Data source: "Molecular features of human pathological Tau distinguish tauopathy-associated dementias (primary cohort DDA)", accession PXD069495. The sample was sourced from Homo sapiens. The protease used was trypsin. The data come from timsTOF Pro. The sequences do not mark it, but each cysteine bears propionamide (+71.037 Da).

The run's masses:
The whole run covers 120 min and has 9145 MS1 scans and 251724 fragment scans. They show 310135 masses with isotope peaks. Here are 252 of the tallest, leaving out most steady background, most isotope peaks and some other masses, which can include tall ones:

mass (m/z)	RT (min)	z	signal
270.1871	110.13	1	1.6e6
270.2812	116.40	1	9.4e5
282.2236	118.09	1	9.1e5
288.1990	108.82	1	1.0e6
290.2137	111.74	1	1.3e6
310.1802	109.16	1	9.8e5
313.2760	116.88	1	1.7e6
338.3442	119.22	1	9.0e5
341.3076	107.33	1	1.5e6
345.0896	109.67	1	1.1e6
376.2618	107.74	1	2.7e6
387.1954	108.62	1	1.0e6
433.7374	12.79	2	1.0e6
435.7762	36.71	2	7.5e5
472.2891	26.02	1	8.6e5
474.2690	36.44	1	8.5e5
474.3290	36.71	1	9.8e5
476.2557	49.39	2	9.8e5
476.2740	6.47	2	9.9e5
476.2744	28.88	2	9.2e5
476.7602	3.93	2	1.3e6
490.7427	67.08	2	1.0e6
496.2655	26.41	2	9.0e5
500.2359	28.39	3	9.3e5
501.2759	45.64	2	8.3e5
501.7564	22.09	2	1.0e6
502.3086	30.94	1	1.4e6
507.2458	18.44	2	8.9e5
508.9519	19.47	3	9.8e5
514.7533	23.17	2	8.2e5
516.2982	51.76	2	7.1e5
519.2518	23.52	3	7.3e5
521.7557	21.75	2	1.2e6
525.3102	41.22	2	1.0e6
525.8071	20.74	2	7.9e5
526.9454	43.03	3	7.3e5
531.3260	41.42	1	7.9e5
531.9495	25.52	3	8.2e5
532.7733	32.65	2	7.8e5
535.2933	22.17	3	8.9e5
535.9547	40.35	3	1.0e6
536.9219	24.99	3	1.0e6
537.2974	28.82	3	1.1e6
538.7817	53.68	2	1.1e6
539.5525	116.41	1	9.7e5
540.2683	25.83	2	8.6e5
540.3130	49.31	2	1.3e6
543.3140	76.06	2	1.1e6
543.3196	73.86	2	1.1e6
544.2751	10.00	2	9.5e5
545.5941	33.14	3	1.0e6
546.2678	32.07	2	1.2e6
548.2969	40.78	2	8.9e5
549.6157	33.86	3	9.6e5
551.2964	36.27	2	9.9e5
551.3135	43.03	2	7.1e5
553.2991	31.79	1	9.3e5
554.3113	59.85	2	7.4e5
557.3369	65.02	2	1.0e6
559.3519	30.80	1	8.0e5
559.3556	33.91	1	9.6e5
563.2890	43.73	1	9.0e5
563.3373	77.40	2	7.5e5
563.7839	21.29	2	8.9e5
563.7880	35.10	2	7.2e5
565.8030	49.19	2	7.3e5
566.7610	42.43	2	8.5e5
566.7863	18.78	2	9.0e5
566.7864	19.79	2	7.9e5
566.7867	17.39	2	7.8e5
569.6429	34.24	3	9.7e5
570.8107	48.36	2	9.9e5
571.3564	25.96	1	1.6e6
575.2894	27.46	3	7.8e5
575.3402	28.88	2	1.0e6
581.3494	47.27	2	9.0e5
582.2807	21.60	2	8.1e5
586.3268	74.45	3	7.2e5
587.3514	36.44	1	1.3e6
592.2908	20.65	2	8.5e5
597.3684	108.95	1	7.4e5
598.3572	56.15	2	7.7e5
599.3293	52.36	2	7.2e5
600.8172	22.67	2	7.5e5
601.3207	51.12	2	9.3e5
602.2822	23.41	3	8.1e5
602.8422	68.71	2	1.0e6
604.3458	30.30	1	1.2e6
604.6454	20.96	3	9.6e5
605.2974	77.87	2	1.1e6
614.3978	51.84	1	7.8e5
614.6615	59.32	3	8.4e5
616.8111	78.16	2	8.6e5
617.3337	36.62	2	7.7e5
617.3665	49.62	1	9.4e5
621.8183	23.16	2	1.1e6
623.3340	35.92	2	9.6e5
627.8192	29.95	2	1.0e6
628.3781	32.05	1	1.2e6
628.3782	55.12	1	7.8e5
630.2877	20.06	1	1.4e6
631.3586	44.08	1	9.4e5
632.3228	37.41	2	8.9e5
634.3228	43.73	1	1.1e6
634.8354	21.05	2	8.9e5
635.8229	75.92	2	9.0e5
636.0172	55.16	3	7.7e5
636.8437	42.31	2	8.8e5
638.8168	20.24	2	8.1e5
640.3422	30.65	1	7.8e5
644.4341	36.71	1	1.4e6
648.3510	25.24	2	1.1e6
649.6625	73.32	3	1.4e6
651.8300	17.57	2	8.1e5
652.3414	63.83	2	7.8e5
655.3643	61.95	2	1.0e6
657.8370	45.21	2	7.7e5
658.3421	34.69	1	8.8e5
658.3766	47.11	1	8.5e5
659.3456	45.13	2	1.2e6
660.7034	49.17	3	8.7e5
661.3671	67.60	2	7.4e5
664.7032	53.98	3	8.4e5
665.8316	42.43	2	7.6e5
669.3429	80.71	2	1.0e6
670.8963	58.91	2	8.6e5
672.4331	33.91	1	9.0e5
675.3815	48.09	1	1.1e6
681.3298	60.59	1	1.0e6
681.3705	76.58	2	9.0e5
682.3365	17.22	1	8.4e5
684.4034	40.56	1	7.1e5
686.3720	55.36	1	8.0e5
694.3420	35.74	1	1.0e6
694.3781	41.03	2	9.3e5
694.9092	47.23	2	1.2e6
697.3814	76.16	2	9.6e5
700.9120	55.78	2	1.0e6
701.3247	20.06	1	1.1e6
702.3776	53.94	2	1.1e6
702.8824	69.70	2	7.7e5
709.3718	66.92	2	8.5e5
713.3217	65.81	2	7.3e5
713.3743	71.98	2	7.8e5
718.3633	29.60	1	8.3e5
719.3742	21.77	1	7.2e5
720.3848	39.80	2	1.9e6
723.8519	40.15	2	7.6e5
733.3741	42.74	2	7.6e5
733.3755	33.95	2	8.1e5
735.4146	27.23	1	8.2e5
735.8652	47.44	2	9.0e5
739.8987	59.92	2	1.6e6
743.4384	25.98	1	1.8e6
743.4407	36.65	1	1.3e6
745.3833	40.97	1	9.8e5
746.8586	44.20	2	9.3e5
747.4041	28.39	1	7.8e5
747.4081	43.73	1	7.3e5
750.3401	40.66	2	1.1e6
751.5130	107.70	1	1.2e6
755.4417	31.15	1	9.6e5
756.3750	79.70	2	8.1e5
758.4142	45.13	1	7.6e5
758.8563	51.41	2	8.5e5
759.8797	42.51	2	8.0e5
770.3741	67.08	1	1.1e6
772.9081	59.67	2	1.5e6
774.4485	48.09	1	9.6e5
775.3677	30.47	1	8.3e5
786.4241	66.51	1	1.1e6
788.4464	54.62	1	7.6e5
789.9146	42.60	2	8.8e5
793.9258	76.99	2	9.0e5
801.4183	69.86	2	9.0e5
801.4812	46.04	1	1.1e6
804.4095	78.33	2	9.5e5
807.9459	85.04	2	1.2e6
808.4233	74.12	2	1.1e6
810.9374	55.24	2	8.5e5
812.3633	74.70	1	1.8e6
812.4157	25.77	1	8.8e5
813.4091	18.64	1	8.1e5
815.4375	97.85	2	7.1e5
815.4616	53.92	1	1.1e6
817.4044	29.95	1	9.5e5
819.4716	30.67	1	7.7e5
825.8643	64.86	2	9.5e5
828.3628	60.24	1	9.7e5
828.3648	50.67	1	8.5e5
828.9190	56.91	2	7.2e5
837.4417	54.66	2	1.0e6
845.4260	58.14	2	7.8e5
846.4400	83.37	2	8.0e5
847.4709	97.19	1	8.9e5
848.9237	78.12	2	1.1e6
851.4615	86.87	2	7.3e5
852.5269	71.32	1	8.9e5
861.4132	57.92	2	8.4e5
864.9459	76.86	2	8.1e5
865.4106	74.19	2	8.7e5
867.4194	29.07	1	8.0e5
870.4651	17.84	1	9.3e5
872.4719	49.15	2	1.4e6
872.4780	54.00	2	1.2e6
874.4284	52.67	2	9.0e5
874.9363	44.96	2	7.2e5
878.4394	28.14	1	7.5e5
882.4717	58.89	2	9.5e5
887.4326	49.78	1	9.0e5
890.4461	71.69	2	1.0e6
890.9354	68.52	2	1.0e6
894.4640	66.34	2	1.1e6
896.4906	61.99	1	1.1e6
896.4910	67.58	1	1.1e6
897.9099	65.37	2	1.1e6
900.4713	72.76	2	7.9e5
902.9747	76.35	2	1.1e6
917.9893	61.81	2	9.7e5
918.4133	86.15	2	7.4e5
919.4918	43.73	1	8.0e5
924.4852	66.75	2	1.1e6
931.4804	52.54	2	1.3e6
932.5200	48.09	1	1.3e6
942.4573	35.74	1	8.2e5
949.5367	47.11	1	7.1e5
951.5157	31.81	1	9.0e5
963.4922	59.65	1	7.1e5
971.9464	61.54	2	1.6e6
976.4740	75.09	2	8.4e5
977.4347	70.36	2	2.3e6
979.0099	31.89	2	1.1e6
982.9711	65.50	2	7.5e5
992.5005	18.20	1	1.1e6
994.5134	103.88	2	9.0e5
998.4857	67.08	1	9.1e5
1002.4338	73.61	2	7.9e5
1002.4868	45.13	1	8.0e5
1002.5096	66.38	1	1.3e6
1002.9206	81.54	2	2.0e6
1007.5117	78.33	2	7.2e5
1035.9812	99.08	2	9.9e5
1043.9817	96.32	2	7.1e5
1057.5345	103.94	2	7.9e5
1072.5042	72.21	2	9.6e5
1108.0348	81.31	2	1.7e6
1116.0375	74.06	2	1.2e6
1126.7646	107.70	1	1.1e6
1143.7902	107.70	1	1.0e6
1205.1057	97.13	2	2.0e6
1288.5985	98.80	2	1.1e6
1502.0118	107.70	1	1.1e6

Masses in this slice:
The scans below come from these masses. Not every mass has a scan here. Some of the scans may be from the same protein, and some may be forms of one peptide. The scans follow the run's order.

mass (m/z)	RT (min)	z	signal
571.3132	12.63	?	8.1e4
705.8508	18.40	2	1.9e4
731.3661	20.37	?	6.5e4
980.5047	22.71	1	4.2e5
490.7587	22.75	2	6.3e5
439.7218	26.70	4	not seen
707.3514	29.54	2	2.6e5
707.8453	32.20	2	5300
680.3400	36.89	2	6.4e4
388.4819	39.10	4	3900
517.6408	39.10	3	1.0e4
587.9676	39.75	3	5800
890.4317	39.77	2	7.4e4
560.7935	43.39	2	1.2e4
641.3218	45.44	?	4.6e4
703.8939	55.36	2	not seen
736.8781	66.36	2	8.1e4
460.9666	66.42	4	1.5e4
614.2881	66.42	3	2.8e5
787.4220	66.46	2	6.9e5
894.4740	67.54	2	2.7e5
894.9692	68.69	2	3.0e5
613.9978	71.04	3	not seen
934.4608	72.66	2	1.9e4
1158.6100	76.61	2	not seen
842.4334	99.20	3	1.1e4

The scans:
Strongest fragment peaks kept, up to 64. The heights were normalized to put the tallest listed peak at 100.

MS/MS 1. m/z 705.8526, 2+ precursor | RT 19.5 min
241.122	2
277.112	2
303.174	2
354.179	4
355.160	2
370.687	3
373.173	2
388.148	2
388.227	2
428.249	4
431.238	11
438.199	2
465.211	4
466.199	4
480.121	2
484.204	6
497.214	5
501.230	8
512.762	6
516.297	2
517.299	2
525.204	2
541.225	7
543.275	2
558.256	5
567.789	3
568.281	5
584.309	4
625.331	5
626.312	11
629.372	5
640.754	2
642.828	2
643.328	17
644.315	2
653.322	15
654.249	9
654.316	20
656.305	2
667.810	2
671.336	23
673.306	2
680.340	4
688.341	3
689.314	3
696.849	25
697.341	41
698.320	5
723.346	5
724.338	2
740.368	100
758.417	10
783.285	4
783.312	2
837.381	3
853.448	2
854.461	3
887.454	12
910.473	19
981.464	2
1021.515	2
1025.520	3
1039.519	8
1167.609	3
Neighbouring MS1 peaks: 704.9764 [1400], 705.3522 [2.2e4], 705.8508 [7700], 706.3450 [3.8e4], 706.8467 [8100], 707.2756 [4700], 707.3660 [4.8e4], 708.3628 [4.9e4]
Peak labels:
| m/z | ion |
|---|---|
| 303.174 | y2 |
| 431.238 | y3 |
| 740.368 | y6 |
| 370.687 | y6++ |
| 853.448 | y7 |
| 910.473 | y8 |
| 1039.519 | y9 |
| 1167.609 | y10 |
| 584.309 | y10++ |
| 501.230 | b4 |
| 558.256 | b5 |
| 671.336 | b6 |
| 723.346 | y6-NH3 |
| 1021.515 | y9-H2O |
| 354.179 | b3-H2O |
| 355.160 | b3-NH3 |
| 484.204 | b4-NH3 |
| 541.225 | b5-NH3 |
| 653.322 | b6-H2O |
| 654.316 | b6-NH3 |
| 696.849 | p-H2O++ |
| 697.341 | p-NH3++ |
| 373.173 | int. DKE |
| 428.249 | int. KEGI |
| 438.199 | int. PPDQ |
Possible sequences:
  QDKEGIPPDQQR [99%]

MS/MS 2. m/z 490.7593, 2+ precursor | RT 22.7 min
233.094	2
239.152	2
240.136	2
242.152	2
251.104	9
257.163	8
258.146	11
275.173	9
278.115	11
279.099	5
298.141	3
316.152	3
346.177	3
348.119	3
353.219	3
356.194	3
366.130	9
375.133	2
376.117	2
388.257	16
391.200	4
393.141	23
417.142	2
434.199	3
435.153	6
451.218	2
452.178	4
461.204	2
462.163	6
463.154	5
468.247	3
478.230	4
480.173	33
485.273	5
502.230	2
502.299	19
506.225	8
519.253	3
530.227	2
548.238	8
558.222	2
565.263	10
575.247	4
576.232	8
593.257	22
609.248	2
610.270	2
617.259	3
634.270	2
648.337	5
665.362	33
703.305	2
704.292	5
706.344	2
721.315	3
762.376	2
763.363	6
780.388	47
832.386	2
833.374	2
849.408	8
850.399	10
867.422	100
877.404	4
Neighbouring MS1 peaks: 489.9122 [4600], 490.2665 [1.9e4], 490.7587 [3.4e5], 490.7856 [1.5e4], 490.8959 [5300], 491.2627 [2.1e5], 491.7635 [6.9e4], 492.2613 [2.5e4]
Peak labels:
| m/z | ion |
|---|---|
| 275.173 | y2 |
| 388.257 | y3 |
| 502.299 | y4 |
| 665.362 | y5 |
| 780.388 | y6 |
| 867.422 | y7 |
| 316.152 | b3 |
| 593.257 | b5 |
| 706.344 | b6 |
| 257.163 | y2-H2O |
| 258.146 | y2-NH3 |
| 485.273 | y4-NH3 |
| 648.337 | y5-NH3 |
| 762.376 | y6-H2O |
| 763.363 | y6-NH3 |
| 849.408 | y7-H2O |
| 850.399 | y7-NH3 |
| 298.141 | b3-H2O |
| 461.204 | b4-H2O |
| 575.247 | b5-H2O |
| 576.232 | b5-NH3 |
| 565.263 | a5 |
| 242.152 | int. IQ |
| 251.104 | int. DY-CO |
| 278.115 | int. YN |
| 279.099 | int. DY |
| 348.119 | int. SDY-H2O |
| 356.194 | int. NIQ |
| 366.130 | int. SDY |
| 391.200 | int. YNI |
| 393.141 | int. DYN |
| 480.173 | int. SDYN |
| 506.225 | int. DYNI |
Possible sequences:
  LSDYNIQK [99%]

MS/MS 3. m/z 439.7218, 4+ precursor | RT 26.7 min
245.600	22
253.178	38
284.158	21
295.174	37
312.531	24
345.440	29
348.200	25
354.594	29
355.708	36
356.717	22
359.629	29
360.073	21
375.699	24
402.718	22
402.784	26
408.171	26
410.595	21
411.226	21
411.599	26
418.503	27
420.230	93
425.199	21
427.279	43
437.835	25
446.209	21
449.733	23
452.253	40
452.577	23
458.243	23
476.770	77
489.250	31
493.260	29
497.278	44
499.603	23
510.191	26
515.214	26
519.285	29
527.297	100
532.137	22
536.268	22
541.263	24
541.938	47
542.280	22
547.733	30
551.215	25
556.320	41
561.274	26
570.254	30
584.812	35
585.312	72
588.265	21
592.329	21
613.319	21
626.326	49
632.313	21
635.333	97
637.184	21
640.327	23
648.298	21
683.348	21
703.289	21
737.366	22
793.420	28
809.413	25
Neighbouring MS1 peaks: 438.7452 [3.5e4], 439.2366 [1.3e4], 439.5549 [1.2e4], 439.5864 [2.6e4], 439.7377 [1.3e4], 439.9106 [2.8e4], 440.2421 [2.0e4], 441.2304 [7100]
Peak labels:
| m/z | ion |
|---|---|
| 355.708 | y5++ |
| 420.230 | y6++ |
| 476.770 | y7++ |
| 527.297 | y8++ |
| 584.812 | y9++ |
| 635.333 | y10++ |
| 588.265 | b5 |
| 703.289 | b6 |
| 427.279 | y3-NH3 |
| 556.320 | y4-NH3 |
| 411.226 | y6-H2O++ |
| 626.326 | y10-H2O++ |
| 570.254 | b5-H2O |
Possible sequences:
  DQDKTDTLEHELRR [90%]

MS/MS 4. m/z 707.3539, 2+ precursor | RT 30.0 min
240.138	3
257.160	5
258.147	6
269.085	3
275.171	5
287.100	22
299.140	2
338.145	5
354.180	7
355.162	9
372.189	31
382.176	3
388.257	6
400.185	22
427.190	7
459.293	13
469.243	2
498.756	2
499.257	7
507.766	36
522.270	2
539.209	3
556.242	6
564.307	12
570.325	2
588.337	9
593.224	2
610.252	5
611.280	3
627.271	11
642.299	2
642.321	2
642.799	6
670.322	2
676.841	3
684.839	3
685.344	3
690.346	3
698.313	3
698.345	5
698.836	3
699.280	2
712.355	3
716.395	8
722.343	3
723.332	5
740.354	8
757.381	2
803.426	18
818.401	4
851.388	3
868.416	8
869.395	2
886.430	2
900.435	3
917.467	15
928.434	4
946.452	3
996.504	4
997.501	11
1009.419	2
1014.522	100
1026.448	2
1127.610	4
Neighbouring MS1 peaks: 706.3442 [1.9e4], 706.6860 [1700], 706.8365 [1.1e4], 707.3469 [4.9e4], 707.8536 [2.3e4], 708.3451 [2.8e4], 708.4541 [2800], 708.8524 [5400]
Peak labels:
| m/z | ion |
|---|---|
| 275.171 | y2 |
| 388.257 | y3 |
| 459.293 | y4 |
| 588.337 | y5 |
| 716.395 | y6 |
| 803.426 | y7 |
| 917.467 | y8 |
| 1014.522 | y9 |
| 507.766 | y9++ |
| 1127.610 | y10 |
| 564.307 | y10++ |
| 287.100 | b4 |
| 400.185 | b5 |
| 611.280 | b7 |
| 698.313 | b8 |
| 1026.448 | b11 |
| 257.160 | y2-H2O |
| 258.147 | y2-NH3 |
| 570.325 | y5-H2O |
| 900.435 | y8-NH3 |
| 996.504 | y9-H2O |
| 997.501 | y9-NH3 |
| 498.756 | y9-H2O++ |
| 499.257 | y9-NH3++ |
| 670.322 | y13-NH3++ |
| 269.085 | b4-H2O |
| 382.176 | b5-H2O |
| 1009.419 | b11-NH3 |
| 372.189 | a5 |
| 698.345 | p-H2O++ |
| 698.836 | p-NH3++ |
| 556.242 | int. PNSQE |
| 627.271 | int. PNSQEA |
Possible sequences:
  GGGDLPNSQEALQK [99%]

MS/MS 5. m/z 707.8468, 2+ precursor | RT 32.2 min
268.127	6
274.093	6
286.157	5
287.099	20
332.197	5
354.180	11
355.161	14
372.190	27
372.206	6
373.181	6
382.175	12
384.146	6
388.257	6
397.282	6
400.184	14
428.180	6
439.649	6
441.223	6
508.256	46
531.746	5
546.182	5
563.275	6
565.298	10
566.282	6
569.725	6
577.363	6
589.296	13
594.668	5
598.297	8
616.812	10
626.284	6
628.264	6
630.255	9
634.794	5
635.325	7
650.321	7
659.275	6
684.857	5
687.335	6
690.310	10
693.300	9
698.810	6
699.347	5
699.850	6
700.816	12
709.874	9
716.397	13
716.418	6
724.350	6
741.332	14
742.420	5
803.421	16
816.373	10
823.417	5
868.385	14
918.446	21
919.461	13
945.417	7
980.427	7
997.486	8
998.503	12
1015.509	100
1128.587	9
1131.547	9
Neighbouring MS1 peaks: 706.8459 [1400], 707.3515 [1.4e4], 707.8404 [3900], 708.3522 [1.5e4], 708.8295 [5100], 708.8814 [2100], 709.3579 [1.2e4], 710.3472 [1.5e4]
Against scan 4, the neutral mass is about 0.99 Da heavier. Recurring here: that scan's b4, b5, y3, y6 and y7. Moved by the same mass, divided by the ion's charge: scan 4's y8 to 918.446, y9 to 1015.509, y9++ to 508.256, y10 to 1128.587.
Peak labels:
| m/z | ion |
|---|---|
| 388.257 | y3 |
| 716.397 | y6 |
| 803.421 | y7 |
| 918.446 | y8 |
| 1015.509 | y9 |
| 508.256 | y9++ |
| 1128.587 | y10 |
| 287.099 | b4 |
| 400.184 | b5 |
| 997.486 | y9-H2O |
| 382.175 | b5-H2O |
| 372.190 | a5 |
| 428.180 | int. PN(deam)SQ |
Possible sequences:
  GGGDLPN(deam)SQEALQK [90%]

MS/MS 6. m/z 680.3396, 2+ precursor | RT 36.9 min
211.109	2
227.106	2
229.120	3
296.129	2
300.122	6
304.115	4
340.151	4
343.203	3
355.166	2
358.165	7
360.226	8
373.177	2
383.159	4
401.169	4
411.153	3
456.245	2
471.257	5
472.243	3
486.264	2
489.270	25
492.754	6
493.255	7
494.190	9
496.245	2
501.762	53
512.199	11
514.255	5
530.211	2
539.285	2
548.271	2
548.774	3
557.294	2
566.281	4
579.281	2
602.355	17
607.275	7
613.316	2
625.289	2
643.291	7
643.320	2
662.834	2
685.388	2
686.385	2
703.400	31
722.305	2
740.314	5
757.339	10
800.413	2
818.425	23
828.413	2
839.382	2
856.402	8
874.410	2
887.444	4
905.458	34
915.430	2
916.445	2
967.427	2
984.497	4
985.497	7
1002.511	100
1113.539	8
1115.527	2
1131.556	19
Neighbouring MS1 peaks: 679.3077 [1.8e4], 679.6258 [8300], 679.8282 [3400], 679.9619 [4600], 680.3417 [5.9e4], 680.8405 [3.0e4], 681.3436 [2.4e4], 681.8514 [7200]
Peak labels:
| m/z | ion |
|---|---|
| 360.226 | y3 |
| 489.270 | y4 |
| 602.355 | y5 |
| 703.400 | y6 |
| 818.425 | y7 |
| 905.458 | y8 |
| 1002.511 | y9 |
| 501.762 | y9++ |
| 1131.556 | y10 |
| 566.281 | y10++ |
| 229.120 | b2 |
| 358.165 | b3 |
| 343.203 | y3-NH3 |
| 471.257 | y4-H2O |
| 472.243 | y4-NH3 |
| 685.388 | y6-H2O |
| 686.385 | y6-NH3 |
| 800.413 | y7-H2O |
| 887.444 | y8-H2O |
| 984.497 | y9-H2O |
| 985.497 | y9-NH3 |
| 492.754 | y9-H2O++ |
| 1113.539 | y10-H2O |
| 211.109 | b2-H2O |
| 340.151 | b3-H2O |
| 740.314 | b7-H2O |
| 300.122 | int. PSD |
| 304.115 | int. SDT |
| 401.169 | int. PSDT |
| 456.245 | int. IENV |
| 514.255 | int. PSDTI |
| 493.255 | y9-H2O++ 13C |
Possible sequences:
  EVEPSDTIENVK [99%]

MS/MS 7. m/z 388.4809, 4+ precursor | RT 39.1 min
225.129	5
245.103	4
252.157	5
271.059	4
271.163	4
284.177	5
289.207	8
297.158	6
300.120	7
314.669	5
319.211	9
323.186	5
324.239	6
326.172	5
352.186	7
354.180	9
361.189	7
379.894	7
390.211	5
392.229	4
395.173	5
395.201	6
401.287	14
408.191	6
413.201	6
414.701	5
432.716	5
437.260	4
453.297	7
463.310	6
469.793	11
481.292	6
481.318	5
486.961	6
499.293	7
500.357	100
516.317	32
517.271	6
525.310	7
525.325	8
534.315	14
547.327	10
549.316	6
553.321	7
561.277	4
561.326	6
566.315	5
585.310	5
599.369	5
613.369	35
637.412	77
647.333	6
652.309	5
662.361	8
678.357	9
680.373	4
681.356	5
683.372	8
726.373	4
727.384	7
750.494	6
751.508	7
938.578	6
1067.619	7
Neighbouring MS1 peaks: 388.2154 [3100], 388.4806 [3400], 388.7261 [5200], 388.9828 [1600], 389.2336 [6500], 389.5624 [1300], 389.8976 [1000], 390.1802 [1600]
Peak labels:
| m/z | ion |
|---|---|
| 500.357 | y4 |
| 637.412 | y5 |
| 319.211 | y5++ |
| 750.494 | y6 |
| 938.578 | y8 |
| 469.793 | y8++ |
| 1067.619 | y9 |
| 534.315 | y9++ |
| 525.310 | y9-H2O++ |
| 517.271 | b9-H2O++ |
Possible sequences:
  NIQKESTLHLVLR [85%]

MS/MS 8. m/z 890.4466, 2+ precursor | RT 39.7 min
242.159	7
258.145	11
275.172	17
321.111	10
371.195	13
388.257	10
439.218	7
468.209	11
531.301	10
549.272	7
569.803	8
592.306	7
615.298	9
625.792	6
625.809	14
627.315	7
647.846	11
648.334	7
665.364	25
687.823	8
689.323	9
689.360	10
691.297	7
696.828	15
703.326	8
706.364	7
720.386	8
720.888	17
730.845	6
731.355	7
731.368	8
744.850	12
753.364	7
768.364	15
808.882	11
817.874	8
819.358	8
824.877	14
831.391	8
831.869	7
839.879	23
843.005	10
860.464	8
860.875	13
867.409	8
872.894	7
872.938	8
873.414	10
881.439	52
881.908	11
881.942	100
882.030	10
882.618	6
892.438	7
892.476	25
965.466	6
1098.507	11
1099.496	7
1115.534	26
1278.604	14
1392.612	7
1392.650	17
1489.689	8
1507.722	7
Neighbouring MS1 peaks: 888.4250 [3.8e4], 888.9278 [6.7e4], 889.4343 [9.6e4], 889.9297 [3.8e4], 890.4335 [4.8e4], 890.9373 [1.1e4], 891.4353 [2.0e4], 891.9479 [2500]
Relative to scan 2, the neutral mass is about 799.37 Da heavier. Recurring here: that scan's y2, y3 and y5. Shifted by that mass: that scan's b3 to 1115.534 (b10 here), b5 to 1392.650 (b12 here).
Peak labels:
| m/z | ion |
|---|---|
| 275.172 | y2 |
| 388.257 | y3 |
| 665.364 | y5 |
| 647.846 | y11++ |
| 371.195 | b3 |
| 1115.534 | b10 |
| 1278.604 | b11 |
| 1392.650 | b12 |
| 696.828 | b12++ |
| 753.364 | b13++ |
| 258.145 | y2-NH3 |
| 648.334 | y5-NH3 |
| 468.209 | b4-H2O |
| 1098.507 | b10-NH3 |
| 549.272 | b10-H2O++ |
| 687.823 | b12-H2O++ |
| 744.850 | b13-NH3++ |
| 808.882 | b14-NH3++ |
| 881.439 | p-H2O++ |
| 881.942 | p-NH3++ |
Possible sequences:
  QLEDGRTLSDYNIQK [99%]

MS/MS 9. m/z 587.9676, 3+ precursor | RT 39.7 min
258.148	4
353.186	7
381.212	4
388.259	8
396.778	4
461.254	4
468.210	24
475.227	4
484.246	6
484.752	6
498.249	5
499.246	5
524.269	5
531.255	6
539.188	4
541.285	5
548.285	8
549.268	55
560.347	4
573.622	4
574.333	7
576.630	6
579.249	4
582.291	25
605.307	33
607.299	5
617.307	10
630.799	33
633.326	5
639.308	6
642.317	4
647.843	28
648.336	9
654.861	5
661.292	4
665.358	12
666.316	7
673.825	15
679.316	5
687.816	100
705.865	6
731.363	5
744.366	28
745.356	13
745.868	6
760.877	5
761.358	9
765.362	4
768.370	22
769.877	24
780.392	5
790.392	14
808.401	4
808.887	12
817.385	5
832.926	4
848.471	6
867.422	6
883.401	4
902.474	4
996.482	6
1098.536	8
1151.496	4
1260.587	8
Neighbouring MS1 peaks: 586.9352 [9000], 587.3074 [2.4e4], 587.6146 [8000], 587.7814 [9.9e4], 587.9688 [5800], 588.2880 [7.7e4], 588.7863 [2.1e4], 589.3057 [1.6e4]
Peak labels:
| m/z | ion |
|---|---|
| 388.259 | y3 |
| 665.358 | y5 |
| 780.392 | y6 |
| 867.422 | y7 |
| 541.285 | y9++ |
| 647.843 | y11++ |
| 760.877 | y13++ |
| 353.186 | b3 |
| 468.210 | b4 |
| 549.268 | b10++ |
| 1260.587 | b11 |
| 630.799 | b11++ |
| 687.816 | b12++ |
| 744.366 | b13++ |
| 808.401 | b14++ |
| 258.148 | y2-NH3 |
| 648.336 | y5-NH3 |
| 808.887 | y14-NH3++ |
| 765.362 | b7-NH3 |
| 679.316 | b12-NH3++ |
| 582.291 | p-NH3+++ |
Possible sequences:
  QLE(-h2o)DGRTLSDYNIQK [45%]
  QLED(-h2o)GRTLSDYNIQK [40%]

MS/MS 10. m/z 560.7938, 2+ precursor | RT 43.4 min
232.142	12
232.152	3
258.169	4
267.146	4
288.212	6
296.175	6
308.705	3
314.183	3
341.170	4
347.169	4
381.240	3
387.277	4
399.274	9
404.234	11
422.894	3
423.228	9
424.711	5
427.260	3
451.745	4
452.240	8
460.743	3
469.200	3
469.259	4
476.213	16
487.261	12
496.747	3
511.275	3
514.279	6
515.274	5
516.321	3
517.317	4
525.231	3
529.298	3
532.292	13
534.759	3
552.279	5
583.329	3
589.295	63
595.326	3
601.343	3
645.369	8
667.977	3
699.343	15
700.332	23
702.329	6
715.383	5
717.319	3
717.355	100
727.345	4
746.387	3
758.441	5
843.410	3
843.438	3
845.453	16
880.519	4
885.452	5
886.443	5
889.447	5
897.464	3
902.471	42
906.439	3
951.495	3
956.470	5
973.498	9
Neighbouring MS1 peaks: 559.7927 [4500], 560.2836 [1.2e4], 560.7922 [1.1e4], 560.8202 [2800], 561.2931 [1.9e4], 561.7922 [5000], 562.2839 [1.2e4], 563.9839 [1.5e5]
Peak labels:
| m/z | ion |
|---|---|
| 232.142 | y2 |
| 347.169 | y3 |
| 476.213 | y4 |
| 589.295 | y5 |
| 717.355 | y6 |
| 845.453 | y7 |
| 423.228 | y7++ |
| 902.471 | y8 |
| 451.745 | y8++ |
| 973.498 | y9 |
| 487.261 | y9++ |
| 404.234 | b4 |
| 532.292 | b5 |
| 645.369 | b6 |
| 889.447 | b8 |
| 699.343 | y6-H2O |
| 700.332 | y6-NH3 |
| 885.452 | y8-NH3 |
| 956.470 | y9-NH3 |
| 514.279 | b5-H2O |
| 515.274 | b5-NH3 |
| 314.183 | b6-H2O++ |
| 552.279 | p-NH3++ |
Possible sequences:
  FAGKQLEDGR [99%]

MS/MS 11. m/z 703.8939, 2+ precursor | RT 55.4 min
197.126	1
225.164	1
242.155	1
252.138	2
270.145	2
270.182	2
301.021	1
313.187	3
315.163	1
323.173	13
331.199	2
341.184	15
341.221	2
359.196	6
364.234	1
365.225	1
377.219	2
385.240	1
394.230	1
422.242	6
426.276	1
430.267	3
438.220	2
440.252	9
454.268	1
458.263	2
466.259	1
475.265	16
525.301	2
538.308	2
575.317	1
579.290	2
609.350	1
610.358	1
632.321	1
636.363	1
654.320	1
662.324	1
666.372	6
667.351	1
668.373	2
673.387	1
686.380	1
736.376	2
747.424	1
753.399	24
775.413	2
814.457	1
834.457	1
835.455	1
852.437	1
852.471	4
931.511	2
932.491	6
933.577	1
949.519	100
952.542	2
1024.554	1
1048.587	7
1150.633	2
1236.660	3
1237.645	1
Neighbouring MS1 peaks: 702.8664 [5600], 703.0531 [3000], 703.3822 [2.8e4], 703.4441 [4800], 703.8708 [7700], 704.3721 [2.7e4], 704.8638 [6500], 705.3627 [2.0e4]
Peak labels:
| m/z | ion |
|---|---|
| 609.350 | y5 |
| 666.372 | y6 |
| 753.399 | y7 |
| 852.471 | y8 |
| 949.519 | y9 |
| 475.265 | y9++ |
| 1048.587 | y10 |
| 575.317 | y11++ |
| 1236.660 | y12 |
| 668.373 | y13++ |
| 359.196 | b4 |
| 458.263 | b5 |
| 736.376 | y7-NH3 |
| 834.457 | y8-H2O |
| 835.455 | y8-NH3 |
| 931.511 | y9-H2O |
| 932.491 | y9-NH3 |
| 466.259 | y9-H2O++ |
| 341.184 | b4-H2O |
| 440.252 | b5-H2O |
| 636.363 | b7-H2O |
| 331.199 | a4 |
| 430.267 | a5 |
Possible sequences:
  AVSTVPVSGPSHLR [99%]

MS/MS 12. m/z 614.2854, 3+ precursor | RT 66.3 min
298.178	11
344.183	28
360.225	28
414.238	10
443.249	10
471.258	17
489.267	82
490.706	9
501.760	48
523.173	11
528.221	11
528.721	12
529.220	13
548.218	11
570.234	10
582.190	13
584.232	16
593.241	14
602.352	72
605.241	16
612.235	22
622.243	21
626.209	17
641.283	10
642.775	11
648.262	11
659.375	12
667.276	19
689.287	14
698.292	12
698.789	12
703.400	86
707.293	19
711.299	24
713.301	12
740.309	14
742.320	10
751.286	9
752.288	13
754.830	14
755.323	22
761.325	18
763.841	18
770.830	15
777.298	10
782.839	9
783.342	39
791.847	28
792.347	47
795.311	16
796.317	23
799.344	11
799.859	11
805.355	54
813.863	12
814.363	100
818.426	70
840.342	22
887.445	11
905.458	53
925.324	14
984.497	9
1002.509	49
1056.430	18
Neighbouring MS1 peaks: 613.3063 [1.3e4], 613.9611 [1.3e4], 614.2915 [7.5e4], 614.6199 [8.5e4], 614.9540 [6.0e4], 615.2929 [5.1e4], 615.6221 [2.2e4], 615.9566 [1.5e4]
Against scan 6, the neutral mass is about 481.17 Da heavier. The peaks in common include that scan's y3, y4, y5, y6, y7, y8, y9 and y9++.
Peak labels:
| m/z | ion |
|---|---|
| 360.225 | y3 |
| 489.267 | y4 |
| 602.352 | y5 |
| 703.400 | y6 |
| 818.426 | y7 |
| 905.458 | y8 |
| 1002.509 | y9 |
| 501.760 | y9++ |
| 813.863 | y14++ |
| 471.258 | y4-H2O |
| 887.445 | y8-H2O |
| 984.497 | y9-H2O |
| 298.178 | b3-H2O |
| 344.183 | int. TIE |
Possible sequences:
  TITLEVEPSDTIENVK with an iron(III) ion in place of three protons (+52.911 Da); the site is not settled [90%]

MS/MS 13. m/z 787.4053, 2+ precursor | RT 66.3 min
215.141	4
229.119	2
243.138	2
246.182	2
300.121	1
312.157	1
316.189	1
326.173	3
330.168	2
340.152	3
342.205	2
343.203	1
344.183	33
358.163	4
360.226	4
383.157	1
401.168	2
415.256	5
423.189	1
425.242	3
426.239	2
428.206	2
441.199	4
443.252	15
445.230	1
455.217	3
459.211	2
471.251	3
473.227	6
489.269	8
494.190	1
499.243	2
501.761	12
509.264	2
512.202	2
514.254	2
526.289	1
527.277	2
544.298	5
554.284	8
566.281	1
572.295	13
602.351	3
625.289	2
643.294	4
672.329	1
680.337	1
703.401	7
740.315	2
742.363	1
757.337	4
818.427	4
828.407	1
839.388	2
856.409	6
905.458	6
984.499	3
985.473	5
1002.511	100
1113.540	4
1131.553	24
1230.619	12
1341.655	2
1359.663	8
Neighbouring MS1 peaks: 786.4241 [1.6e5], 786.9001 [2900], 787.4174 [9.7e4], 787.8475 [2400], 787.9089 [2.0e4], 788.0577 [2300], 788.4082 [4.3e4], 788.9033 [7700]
Compared with scan 6, the neutral mass is about 214.13 Da heavier. Shared peaks include scan 6's y5, y6, y7, y8, y9, y9++, y10 and y10++. Moved by the same mass: that scan's b2 to 443.252 (b4 here), b3 to 572.295 (b5 here).
Peak labels:
| m/z | ion |
|---|---|
| 246.182 | y2 |
| 360.226 | y3 |
| 489.269 | y4 |
| 602.351 | y5 |
| 703.401 | y6 |
| 818.427 | y7 |
| 905.458 | y8 |
| 1002.511 | y9 |
| 501.761 | y9++ |
| 1131.553 | y10 |
| 566.281 | y10++ |
| 1230.619 | y11 |
| 1359.663 | y12 |
| 680.337 | y12++ |
| 215.141 | b2 |
| 344.183 | b3 |
| 443.252 | b4 |
| 572.295 | b5 |
| 343.203 | y3-NH3 |
| 471.251 | y4-H2O |
| 984.499 | y9-H2O |
| 985.473 | y9-NH3 |
| 1113.540 | y10-H2O |
| 1341.655 | y12-H2O |
| 326.173 | b3-H2O |
| 425.242 | b4-H2O |
| 554.284 | b5-H2O |
| 316.189 | a3 |
| 415.256 | a4 |
| 544.298 | a5 |
| 229.119 | int. EV |
| 300.121 | int. PSD |
| 312.157 | int. DTI-H2O |
| 330.168 | int. DTI |
| 340.152 | int. EVE-H2O |
| 342.205 | int. LEV |
| 358.163 | int. EVE |
| 401.168 | int. PSDT |
| 455.217 | int. EVEP |
| 459.211 | int. DTIE |
| 514.254 | int. PSDTI |
| 643.294 | int. PSDTIE |
Possible sequences:
  TLEVEPSDTIENVK [99%]

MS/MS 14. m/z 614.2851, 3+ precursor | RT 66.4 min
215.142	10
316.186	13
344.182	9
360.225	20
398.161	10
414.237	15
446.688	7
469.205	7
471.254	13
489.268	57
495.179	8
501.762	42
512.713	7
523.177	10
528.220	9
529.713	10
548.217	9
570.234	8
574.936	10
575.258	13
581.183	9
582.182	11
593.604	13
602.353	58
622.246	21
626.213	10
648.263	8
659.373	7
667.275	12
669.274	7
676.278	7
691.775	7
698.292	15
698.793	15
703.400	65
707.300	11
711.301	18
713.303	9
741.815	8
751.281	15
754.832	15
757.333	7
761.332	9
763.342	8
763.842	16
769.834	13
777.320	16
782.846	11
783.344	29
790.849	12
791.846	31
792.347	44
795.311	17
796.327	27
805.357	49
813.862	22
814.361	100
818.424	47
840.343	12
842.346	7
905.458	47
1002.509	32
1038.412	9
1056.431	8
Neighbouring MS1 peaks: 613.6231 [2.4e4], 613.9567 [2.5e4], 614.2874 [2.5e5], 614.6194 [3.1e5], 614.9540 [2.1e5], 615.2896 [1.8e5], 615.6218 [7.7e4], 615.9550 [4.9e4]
The same precursor as scan 12 and at about the same time. A modification may sit on another residue here, which would move the fragments between the two sites. Shared peaks include that scan's y4, y5, y6, y7, y8, y9, y9++ and y14++.
Peak labels:
| m/z | ion |
|---|---|
| 360.225 | y3 |
| 489.268 | y4 |
| 602.353 | y5 |
| 703.400 | y6 |
| 818.424 | y7 |
| 905.458 | y8 |
| 1002.509 | y9 |
| 501.762 | y9++ |
| 763.342 | y13++ |
| 813.862 | y14++ |
| 215.142 | b2 |
| 316.186 | b3 |
| 471.254 | y4-H2O |
| 698.292 | y12-NH3++ |
| 754.832 | y13-NH3++ |
| 805.357 | y14-NH3++ |
| 344.182 | int. TLE |
| 698.793 | y12-NH3++ 13C |
Possible sequences:
  TITLEVEPSDTIENVK, carrying an iron(III) ion in place of three protons (+52.911 Da) at an undetermined site [90%]

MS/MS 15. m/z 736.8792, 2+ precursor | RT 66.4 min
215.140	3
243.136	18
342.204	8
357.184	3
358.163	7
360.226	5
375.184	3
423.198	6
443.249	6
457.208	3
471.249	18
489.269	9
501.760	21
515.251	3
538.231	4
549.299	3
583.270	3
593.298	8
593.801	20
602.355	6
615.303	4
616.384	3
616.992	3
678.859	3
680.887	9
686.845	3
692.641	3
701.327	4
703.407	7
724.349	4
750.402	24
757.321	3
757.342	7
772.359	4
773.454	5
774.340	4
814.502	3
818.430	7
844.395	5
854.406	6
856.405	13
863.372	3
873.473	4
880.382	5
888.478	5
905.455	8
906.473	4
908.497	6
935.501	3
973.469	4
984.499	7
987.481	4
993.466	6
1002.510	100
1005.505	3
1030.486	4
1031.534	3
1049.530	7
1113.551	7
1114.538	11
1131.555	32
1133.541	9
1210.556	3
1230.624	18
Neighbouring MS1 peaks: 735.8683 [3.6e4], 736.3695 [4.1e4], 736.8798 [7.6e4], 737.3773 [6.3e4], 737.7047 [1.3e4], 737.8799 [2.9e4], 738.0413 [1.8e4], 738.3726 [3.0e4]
Relative to scan 13, the neutral mass is about 101.05 Da lighter. Recurring here: scan 13's y5, y6, y7, y8, y9, y9++, y10 and y11. Shifted by that mass: scan 13's b3 to 243.136 (b2 here), b4 to 342.204 (b3 here), b5 to 471.249 (b4 here).
Peak labels:
| m/z | ion |
|---|---|
| 360.226 | y3 |
| 489.269 | y4 |
| 602.355 | y5 |
| 703.407 | y6 |
| 818.430 | y7 |
| 905.455 | y8 |
| 1002.510 | y9 |
| 501.760 | y9++ |
| 1131.555 | y10 |
| 1230.624 | y11 |
| 243.136 | b2 |
| 342.204 | b3 |
| 471.249 | b4 |
| 984.499 | b9 |
| 1113.551 | b10 |
| 1114.538 | y10-NH3 |
| 1210.556 | b11-NH3 |
| 215.140 | a2 |
| 443.249 | a4 |
| 358.163 | int. EVE |
Possible sequences:
  LEVEPSDTIENVK [99%]

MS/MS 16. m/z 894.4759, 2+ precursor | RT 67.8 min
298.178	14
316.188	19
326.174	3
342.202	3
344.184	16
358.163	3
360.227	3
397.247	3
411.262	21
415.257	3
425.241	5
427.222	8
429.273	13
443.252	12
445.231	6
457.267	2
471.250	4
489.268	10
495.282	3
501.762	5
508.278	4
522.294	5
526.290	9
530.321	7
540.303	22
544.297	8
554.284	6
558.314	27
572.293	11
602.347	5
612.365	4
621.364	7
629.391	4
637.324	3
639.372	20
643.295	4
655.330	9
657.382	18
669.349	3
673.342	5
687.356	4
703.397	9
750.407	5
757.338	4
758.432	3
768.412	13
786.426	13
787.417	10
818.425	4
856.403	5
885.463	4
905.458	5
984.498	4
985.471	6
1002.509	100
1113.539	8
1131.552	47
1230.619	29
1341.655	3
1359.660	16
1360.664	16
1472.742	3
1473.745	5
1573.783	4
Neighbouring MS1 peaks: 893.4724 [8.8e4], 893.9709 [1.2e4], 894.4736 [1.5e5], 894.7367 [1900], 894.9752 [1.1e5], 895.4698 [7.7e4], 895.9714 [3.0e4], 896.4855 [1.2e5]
Against scan 14, this peptide measures about 52.90 Da lighter. Shared peaks include that scan's y3, y4, y5, y6, y7, y8, y9 and y9++.
Peak labels:
| m/z | ion |
|---|---|
| 360.227 | y3 |
| 489.268 | y4 |
| 602.347 | y5 |
| 703.397 | y6 |
| 818.425 | y7 |
| 905.458 | y8 |
| 1002.509 | y9 |
| 501.762 | y9++ |
| 1131.552 | y10 |
| 1230.619 | y11 |
| 1359.660 | y12 |
| 1472.742 | y13 |
| 1573.783 | y14 |
| 316.188 | b3 |
| 429.273 | b4 |
| 558.314 | b5 |
| 657.382 | b6 |
| 786.426 | b7 |
| 471.250 | y4-H2O |
| 984.498 | y9-H2O |
| 985.471 | y9-NH3 |
| 1113.539 | y10-H2O |
| 1341.655 | y12-H2O |
| 298.178 | b3-H2O |
| 411.262 | b4-H2O |
| 540.303 | b5-H2O |
| 639.372 | b6-H2O |
| 768.412 | b7-H2O |
| 530.321 | a5 |
| 629.391 | a6 |
| 758.432 | a7 |
| 885.463 | p-H2O++ |
| 326.174 | int. VEP |
| 342.202 | int. LEV |
| 344.184 | int. TLE |
| 358.163 | int. EVE |
| 443.252 | int. TLEV |
| 457.267 | int. ITLE |
| 643.295 | int. PSDTIE |
| 1360.664 | y12 13C |
| 1473.745 | y13 13C |
Possible sequences:
  TITLEVEPSDTIENVK [99%]

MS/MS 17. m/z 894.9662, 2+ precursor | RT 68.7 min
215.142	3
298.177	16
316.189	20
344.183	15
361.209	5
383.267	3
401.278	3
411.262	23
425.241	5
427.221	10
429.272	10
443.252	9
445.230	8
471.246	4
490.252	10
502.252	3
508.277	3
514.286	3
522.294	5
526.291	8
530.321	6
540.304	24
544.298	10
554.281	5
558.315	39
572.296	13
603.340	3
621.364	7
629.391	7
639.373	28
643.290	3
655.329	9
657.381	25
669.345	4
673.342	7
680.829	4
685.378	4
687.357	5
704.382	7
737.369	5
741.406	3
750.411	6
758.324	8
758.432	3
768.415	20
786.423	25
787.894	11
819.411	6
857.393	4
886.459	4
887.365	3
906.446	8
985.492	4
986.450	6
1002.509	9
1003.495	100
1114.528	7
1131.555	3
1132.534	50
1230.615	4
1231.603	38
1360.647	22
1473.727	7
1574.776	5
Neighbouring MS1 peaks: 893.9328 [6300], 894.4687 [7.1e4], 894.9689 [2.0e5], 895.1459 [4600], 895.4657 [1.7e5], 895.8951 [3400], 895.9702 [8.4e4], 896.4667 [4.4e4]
Relative to scan 16, this peptide measures about 0.98 Da heavier. The peaks in common include scan 16's b3, b4, b5, b6 and b7. Moved by the same mass: scan 16's y3 to 361.209, y4 to 490.252, y5 to 603.340, y6 to 704.382, y7 to 819.411.
Peak labels:
| m/z | ion |
|---|---|
| 361.209 | y3 |
| 490.252 | y4 |
| 603.340 | y5 |
| 704.382 | y6 |
| 819.411 | y7 |
| 906.446 | y8 |
| 1003.495 | y9 |
| 502.252 | y9++ |
| 1132.534 | y10 |
| 1231.603 | y11 |
| 1360.647 | y12 |
| 680.829 | y12++ |
| 1473.727 | y13 |
| 737.369 | y13++ |
| 1574.776 | y14 |
| 787.894 | y14++ |
| 215.142 | b2 |
| 316.189 | b3 |
| 429.272 | b4 |
| 558.315 | b5 |
| 657.381 | b6 |
| 786.423 | b7 |
| 344.183 | y3-NH3 |
| 687.357 | y6-NH3 |
| 985.492 | y9-H2O |
| 1114.528 | y10-H2O |
| 298.177 | b3-H2O |
| 411.262 | b4-H2O |
| 540.304 | b5-H2O |
| 639.373 | b6-H2O |
| 768.415 | b7-H2O |
| 401.278 | a4 |
| 530.321 | a5 |
| 629.391 | a6 |
| 758.432 | a7 |
| 886.459 | p-NH3++ |
| 443.252 | int. TLEV |
| 471.246 | int. LEVE |
| 643.290 | int. PSDTIE |
Possible sequences:
  TITLEVEPSDTIEN(deam)VK [85%]

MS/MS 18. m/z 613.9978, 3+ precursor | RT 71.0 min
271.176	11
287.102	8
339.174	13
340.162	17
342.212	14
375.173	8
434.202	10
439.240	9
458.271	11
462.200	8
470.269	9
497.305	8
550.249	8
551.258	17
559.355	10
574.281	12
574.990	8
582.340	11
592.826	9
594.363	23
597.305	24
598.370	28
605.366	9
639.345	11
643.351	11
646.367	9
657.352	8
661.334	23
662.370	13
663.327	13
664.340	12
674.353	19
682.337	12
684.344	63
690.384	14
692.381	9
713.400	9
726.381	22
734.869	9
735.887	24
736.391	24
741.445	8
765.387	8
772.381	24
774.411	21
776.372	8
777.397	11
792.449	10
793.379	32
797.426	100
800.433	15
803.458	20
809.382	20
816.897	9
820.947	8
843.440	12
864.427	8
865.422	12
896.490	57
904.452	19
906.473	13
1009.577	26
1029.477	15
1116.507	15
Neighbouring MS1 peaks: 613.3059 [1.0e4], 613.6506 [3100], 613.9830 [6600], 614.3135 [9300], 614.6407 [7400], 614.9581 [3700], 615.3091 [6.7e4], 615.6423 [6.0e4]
Peak labels:
| m/z | ion |
|---|---|
| 340.162 | y3 |
| 597.305 | y5 |
| 684.344 | y6 |
| 797.426 | y7 |
| 896.490 | y8 |
| 1009.577 | y9 |
| 692.381 | y12++ |
| 735.887 | y13++ |
| 820.947 | y15++ |
| 657.352 | b8 |
| 639.345 | b8-H2O |
| 458.271 | int. LSTR |
| 462.200 | int. SSLC |
| 736.391 | y13++ 13C |
Possible sequences:
  AGAGLSSLCLVLSTRPHS [99%]

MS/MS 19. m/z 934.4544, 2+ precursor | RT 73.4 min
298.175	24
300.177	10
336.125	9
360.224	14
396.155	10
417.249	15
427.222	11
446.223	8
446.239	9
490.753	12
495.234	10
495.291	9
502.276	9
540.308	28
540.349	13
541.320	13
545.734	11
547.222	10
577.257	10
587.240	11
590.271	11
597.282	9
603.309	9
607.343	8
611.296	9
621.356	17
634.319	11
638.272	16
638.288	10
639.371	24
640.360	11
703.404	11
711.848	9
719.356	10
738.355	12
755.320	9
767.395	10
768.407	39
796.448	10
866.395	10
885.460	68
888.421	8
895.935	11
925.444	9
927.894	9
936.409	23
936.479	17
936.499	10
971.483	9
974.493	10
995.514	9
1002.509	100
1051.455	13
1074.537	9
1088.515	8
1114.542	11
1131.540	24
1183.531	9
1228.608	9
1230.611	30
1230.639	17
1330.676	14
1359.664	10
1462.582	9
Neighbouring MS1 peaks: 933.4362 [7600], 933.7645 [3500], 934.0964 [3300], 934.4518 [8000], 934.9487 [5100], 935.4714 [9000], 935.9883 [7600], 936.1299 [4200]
Relative to scan 16, this peptide measures about 79.96 Da heavier. Shared peaks include that scan's y3, y6, y9, y10, y11 and y12. Moved by the same mass: scan 16's b3 to 396.155, b5 to 638.272, b7 to 866.395.
Peak labels:
| m/z | ion |
|---|---|
| 360.224 | y3 |
| 703.404 | y6 |
| 1002.509 | y9 |
| 1131.540 | y10 |
| 1230.611 | y11 |
| 1359.664 | y12 |
| 396.155 | b3 |
| 638.272 | b5 |
| 866.395 | b7 |
| 888.421 | y8-NH3 |
| 1114.542 | y10-NH3 |
| 298.175 | b3-H3PO4 |
| 540.308 | b5-H3PO4 |
| 639.371 | b6-H3PO4 |
| 768.407 | b7-H3PO4 |
| 885.460 | p-H3PO4++ |
| 925.444 | p-H2O++ |
Possible sequences:
  T(ph)ITLEVEPSDTIENVK [55%]
  TIT(ph)LEVEPSDTIENVK [35%]

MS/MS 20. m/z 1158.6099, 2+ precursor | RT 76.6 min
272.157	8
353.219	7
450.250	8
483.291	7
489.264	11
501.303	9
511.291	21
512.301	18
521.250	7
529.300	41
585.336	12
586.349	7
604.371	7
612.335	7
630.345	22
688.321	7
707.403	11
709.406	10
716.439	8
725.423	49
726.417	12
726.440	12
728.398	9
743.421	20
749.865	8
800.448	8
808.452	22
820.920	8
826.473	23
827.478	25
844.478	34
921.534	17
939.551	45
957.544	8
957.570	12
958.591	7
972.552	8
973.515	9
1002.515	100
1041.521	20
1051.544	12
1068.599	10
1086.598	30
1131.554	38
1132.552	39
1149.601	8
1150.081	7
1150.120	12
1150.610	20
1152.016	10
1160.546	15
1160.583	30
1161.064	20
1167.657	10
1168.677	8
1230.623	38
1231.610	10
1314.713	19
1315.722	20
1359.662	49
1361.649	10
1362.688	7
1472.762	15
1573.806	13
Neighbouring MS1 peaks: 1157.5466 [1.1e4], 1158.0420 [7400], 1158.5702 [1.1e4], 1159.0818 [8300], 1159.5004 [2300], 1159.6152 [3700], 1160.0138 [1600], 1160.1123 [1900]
Peak labels:
| m/z | ion |
|---|---|
| 489.264 | y4 |
| 1002.515 | y9 |
| 1131.554 | y10 |
| 1230.623 | y11 |
| 1359.662 | y12 |
| 1472.762 | y13 |
| 1573.806 | y14 |
| 529.300 | b5 |
| 630.345 | b6 |
| 743.421 | b7 |
| 844.478 | b8 |
| 957.570 | b9 |
| 1086.598 | b10 |
| 1314.713 | b12 |
| 585.336 | y5-NH3 |
| 511.291 | b5-H2O |
| 612.335 | b6-H2O |
| 725.423 | b7-H2O |
| 726.417 | b7-NH3 |
| 826.473 | b8-H2O |
| 939.551 | b9-H2O |
| 1068.599 | b10-H2O |
| 1167.657 | b11-H2O |
| 501.303 | a5 |
| 1149.601 | p-H2O++ |
| 1150.081 | p-NH3++ |
| 1132.552 | y10 13C |
| 1315.722 | b12 13C |
Possible sequences:
  (fo)-TLTGKTITLEVEPSDTIENVK [25%]
  TLTGKT(fo)ITLEVEPSDTIENVK [5%]

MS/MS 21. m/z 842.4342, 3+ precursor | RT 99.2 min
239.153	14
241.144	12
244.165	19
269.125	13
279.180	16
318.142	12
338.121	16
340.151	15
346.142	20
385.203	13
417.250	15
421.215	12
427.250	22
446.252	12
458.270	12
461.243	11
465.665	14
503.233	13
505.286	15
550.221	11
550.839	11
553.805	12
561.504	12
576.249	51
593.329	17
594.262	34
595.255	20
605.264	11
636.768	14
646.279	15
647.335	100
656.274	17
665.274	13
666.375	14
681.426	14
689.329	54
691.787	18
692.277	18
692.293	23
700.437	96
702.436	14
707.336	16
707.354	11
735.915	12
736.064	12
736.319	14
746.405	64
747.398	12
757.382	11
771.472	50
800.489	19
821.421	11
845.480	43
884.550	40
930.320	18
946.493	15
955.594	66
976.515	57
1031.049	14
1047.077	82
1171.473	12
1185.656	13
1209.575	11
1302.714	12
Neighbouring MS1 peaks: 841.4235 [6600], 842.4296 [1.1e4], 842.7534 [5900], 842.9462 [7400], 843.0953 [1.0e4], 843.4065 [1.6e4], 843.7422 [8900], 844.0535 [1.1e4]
Peak labels:
| m/z | ion |
|---|---|
| 417.250 | y4 |
| 700.437 | y7 |
| 771.472 | y8 |
| 884.550 | y9 |
| 955.594 | y10 |
| 338.121 | b2 |
| 930.320 | b7 |
| 1171.473 | b9 |
Possible sequences:
  YCTFNDDIQGTAAVALAGLLAAQK [90%]

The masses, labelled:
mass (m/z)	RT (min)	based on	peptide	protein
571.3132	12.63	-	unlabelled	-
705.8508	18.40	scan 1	QDKEGIPPDQQR	RPS27A (or a close relative)
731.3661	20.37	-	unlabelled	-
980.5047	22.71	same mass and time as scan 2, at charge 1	LSDYNIQK	RPS27A (or a close relative)
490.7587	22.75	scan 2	LSDYNIQK	RPS27A (or a close relative)
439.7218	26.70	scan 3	DQDKTDTLEHELRR	TAX1BP1
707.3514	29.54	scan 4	GGGDLPNSQEALQK	DDAH2
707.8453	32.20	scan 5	GGGDLPN(deam)SQEALQK	DDAH2
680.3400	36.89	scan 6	EVEPSDTIENVK	RPS27A (or a close relative)
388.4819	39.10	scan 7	NIQKESTLHLVLR	RPS27A (or a close relative)
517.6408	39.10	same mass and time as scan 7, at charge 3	NIQKESTLHLVLR	RPS27A (or a close relative)
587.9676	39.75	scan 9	QLE(-h2o)DGRTLSDYNIQK (site uncertain)	RPS27A (or a close relative)
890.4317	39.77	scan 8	QLEDGRTLSDYNIQK	RPS27A (or a close relative)
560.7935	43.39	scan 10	FAGKQLEDGR	RPS27A (or a close relative)
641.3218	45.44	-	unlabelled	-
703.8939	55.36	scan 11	AVSTVPVSGPSHLR	DDAH2
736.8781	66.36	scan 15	LEVEPSDTIENVK	RPS27A (or a close relative)
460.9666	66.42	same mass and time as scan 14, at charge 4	TITLEVEPSDTIENVK with an iron(III) ion in place of three protons (+52.911 Da); the site is not settled	RPS27A (or a close relative)
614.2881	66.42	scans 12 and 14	TITLEVEPSDTIENVK with an iron(III) ion in place of three protons (+52.911 Da); the site is not settled	RPS27A (or a close relative)
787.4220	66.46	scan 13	TLEVEPSDTIENVK	RPS27A (or a close relative)
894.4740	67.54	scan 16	TITLEVEPSDTIENVK	RPS27A (or a close relative)
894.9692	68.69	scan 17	TITLEVEPSDTIEN(deam)VK	RPS27A (or a close relative)
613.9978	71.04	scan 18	AGAGLSSLCLVLSTRPHS	DDAH2
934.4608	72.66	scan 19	T(ph)ITLEVEPSDTIENVK (site uncertain)	RPS27A (or a close relative)
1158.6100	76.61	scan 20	(fo)-TLTGKTITLEVEPSDTIENVK (only a guess)	RPS27A (or a close relative), if the peptide is right
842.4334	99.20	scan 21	YCTFNDDIQGTAAVALAGLLAAQK	ME2

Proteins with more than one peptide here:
- Scans 1, 2, 6, 7, 8, 9, 10, 12, 13, 14, 15, 16, 17 and 19: 9 peptides of Ubiquitin-ribosomal protein eS31 fusion protein (RPS27A, P62979). These scans cover residues 12-27, 31-42 and 45-72 of its 156 residues. Each could also come from a close relative. Scan 20 may belong here too.
- Scans 4, 5, 11 and 18: 3 peptides of Putative hydrolase DDAH2 (DDAH2, O95865). These scans cover residues 160-173, 238-251 and 268-285 of its 285 residues.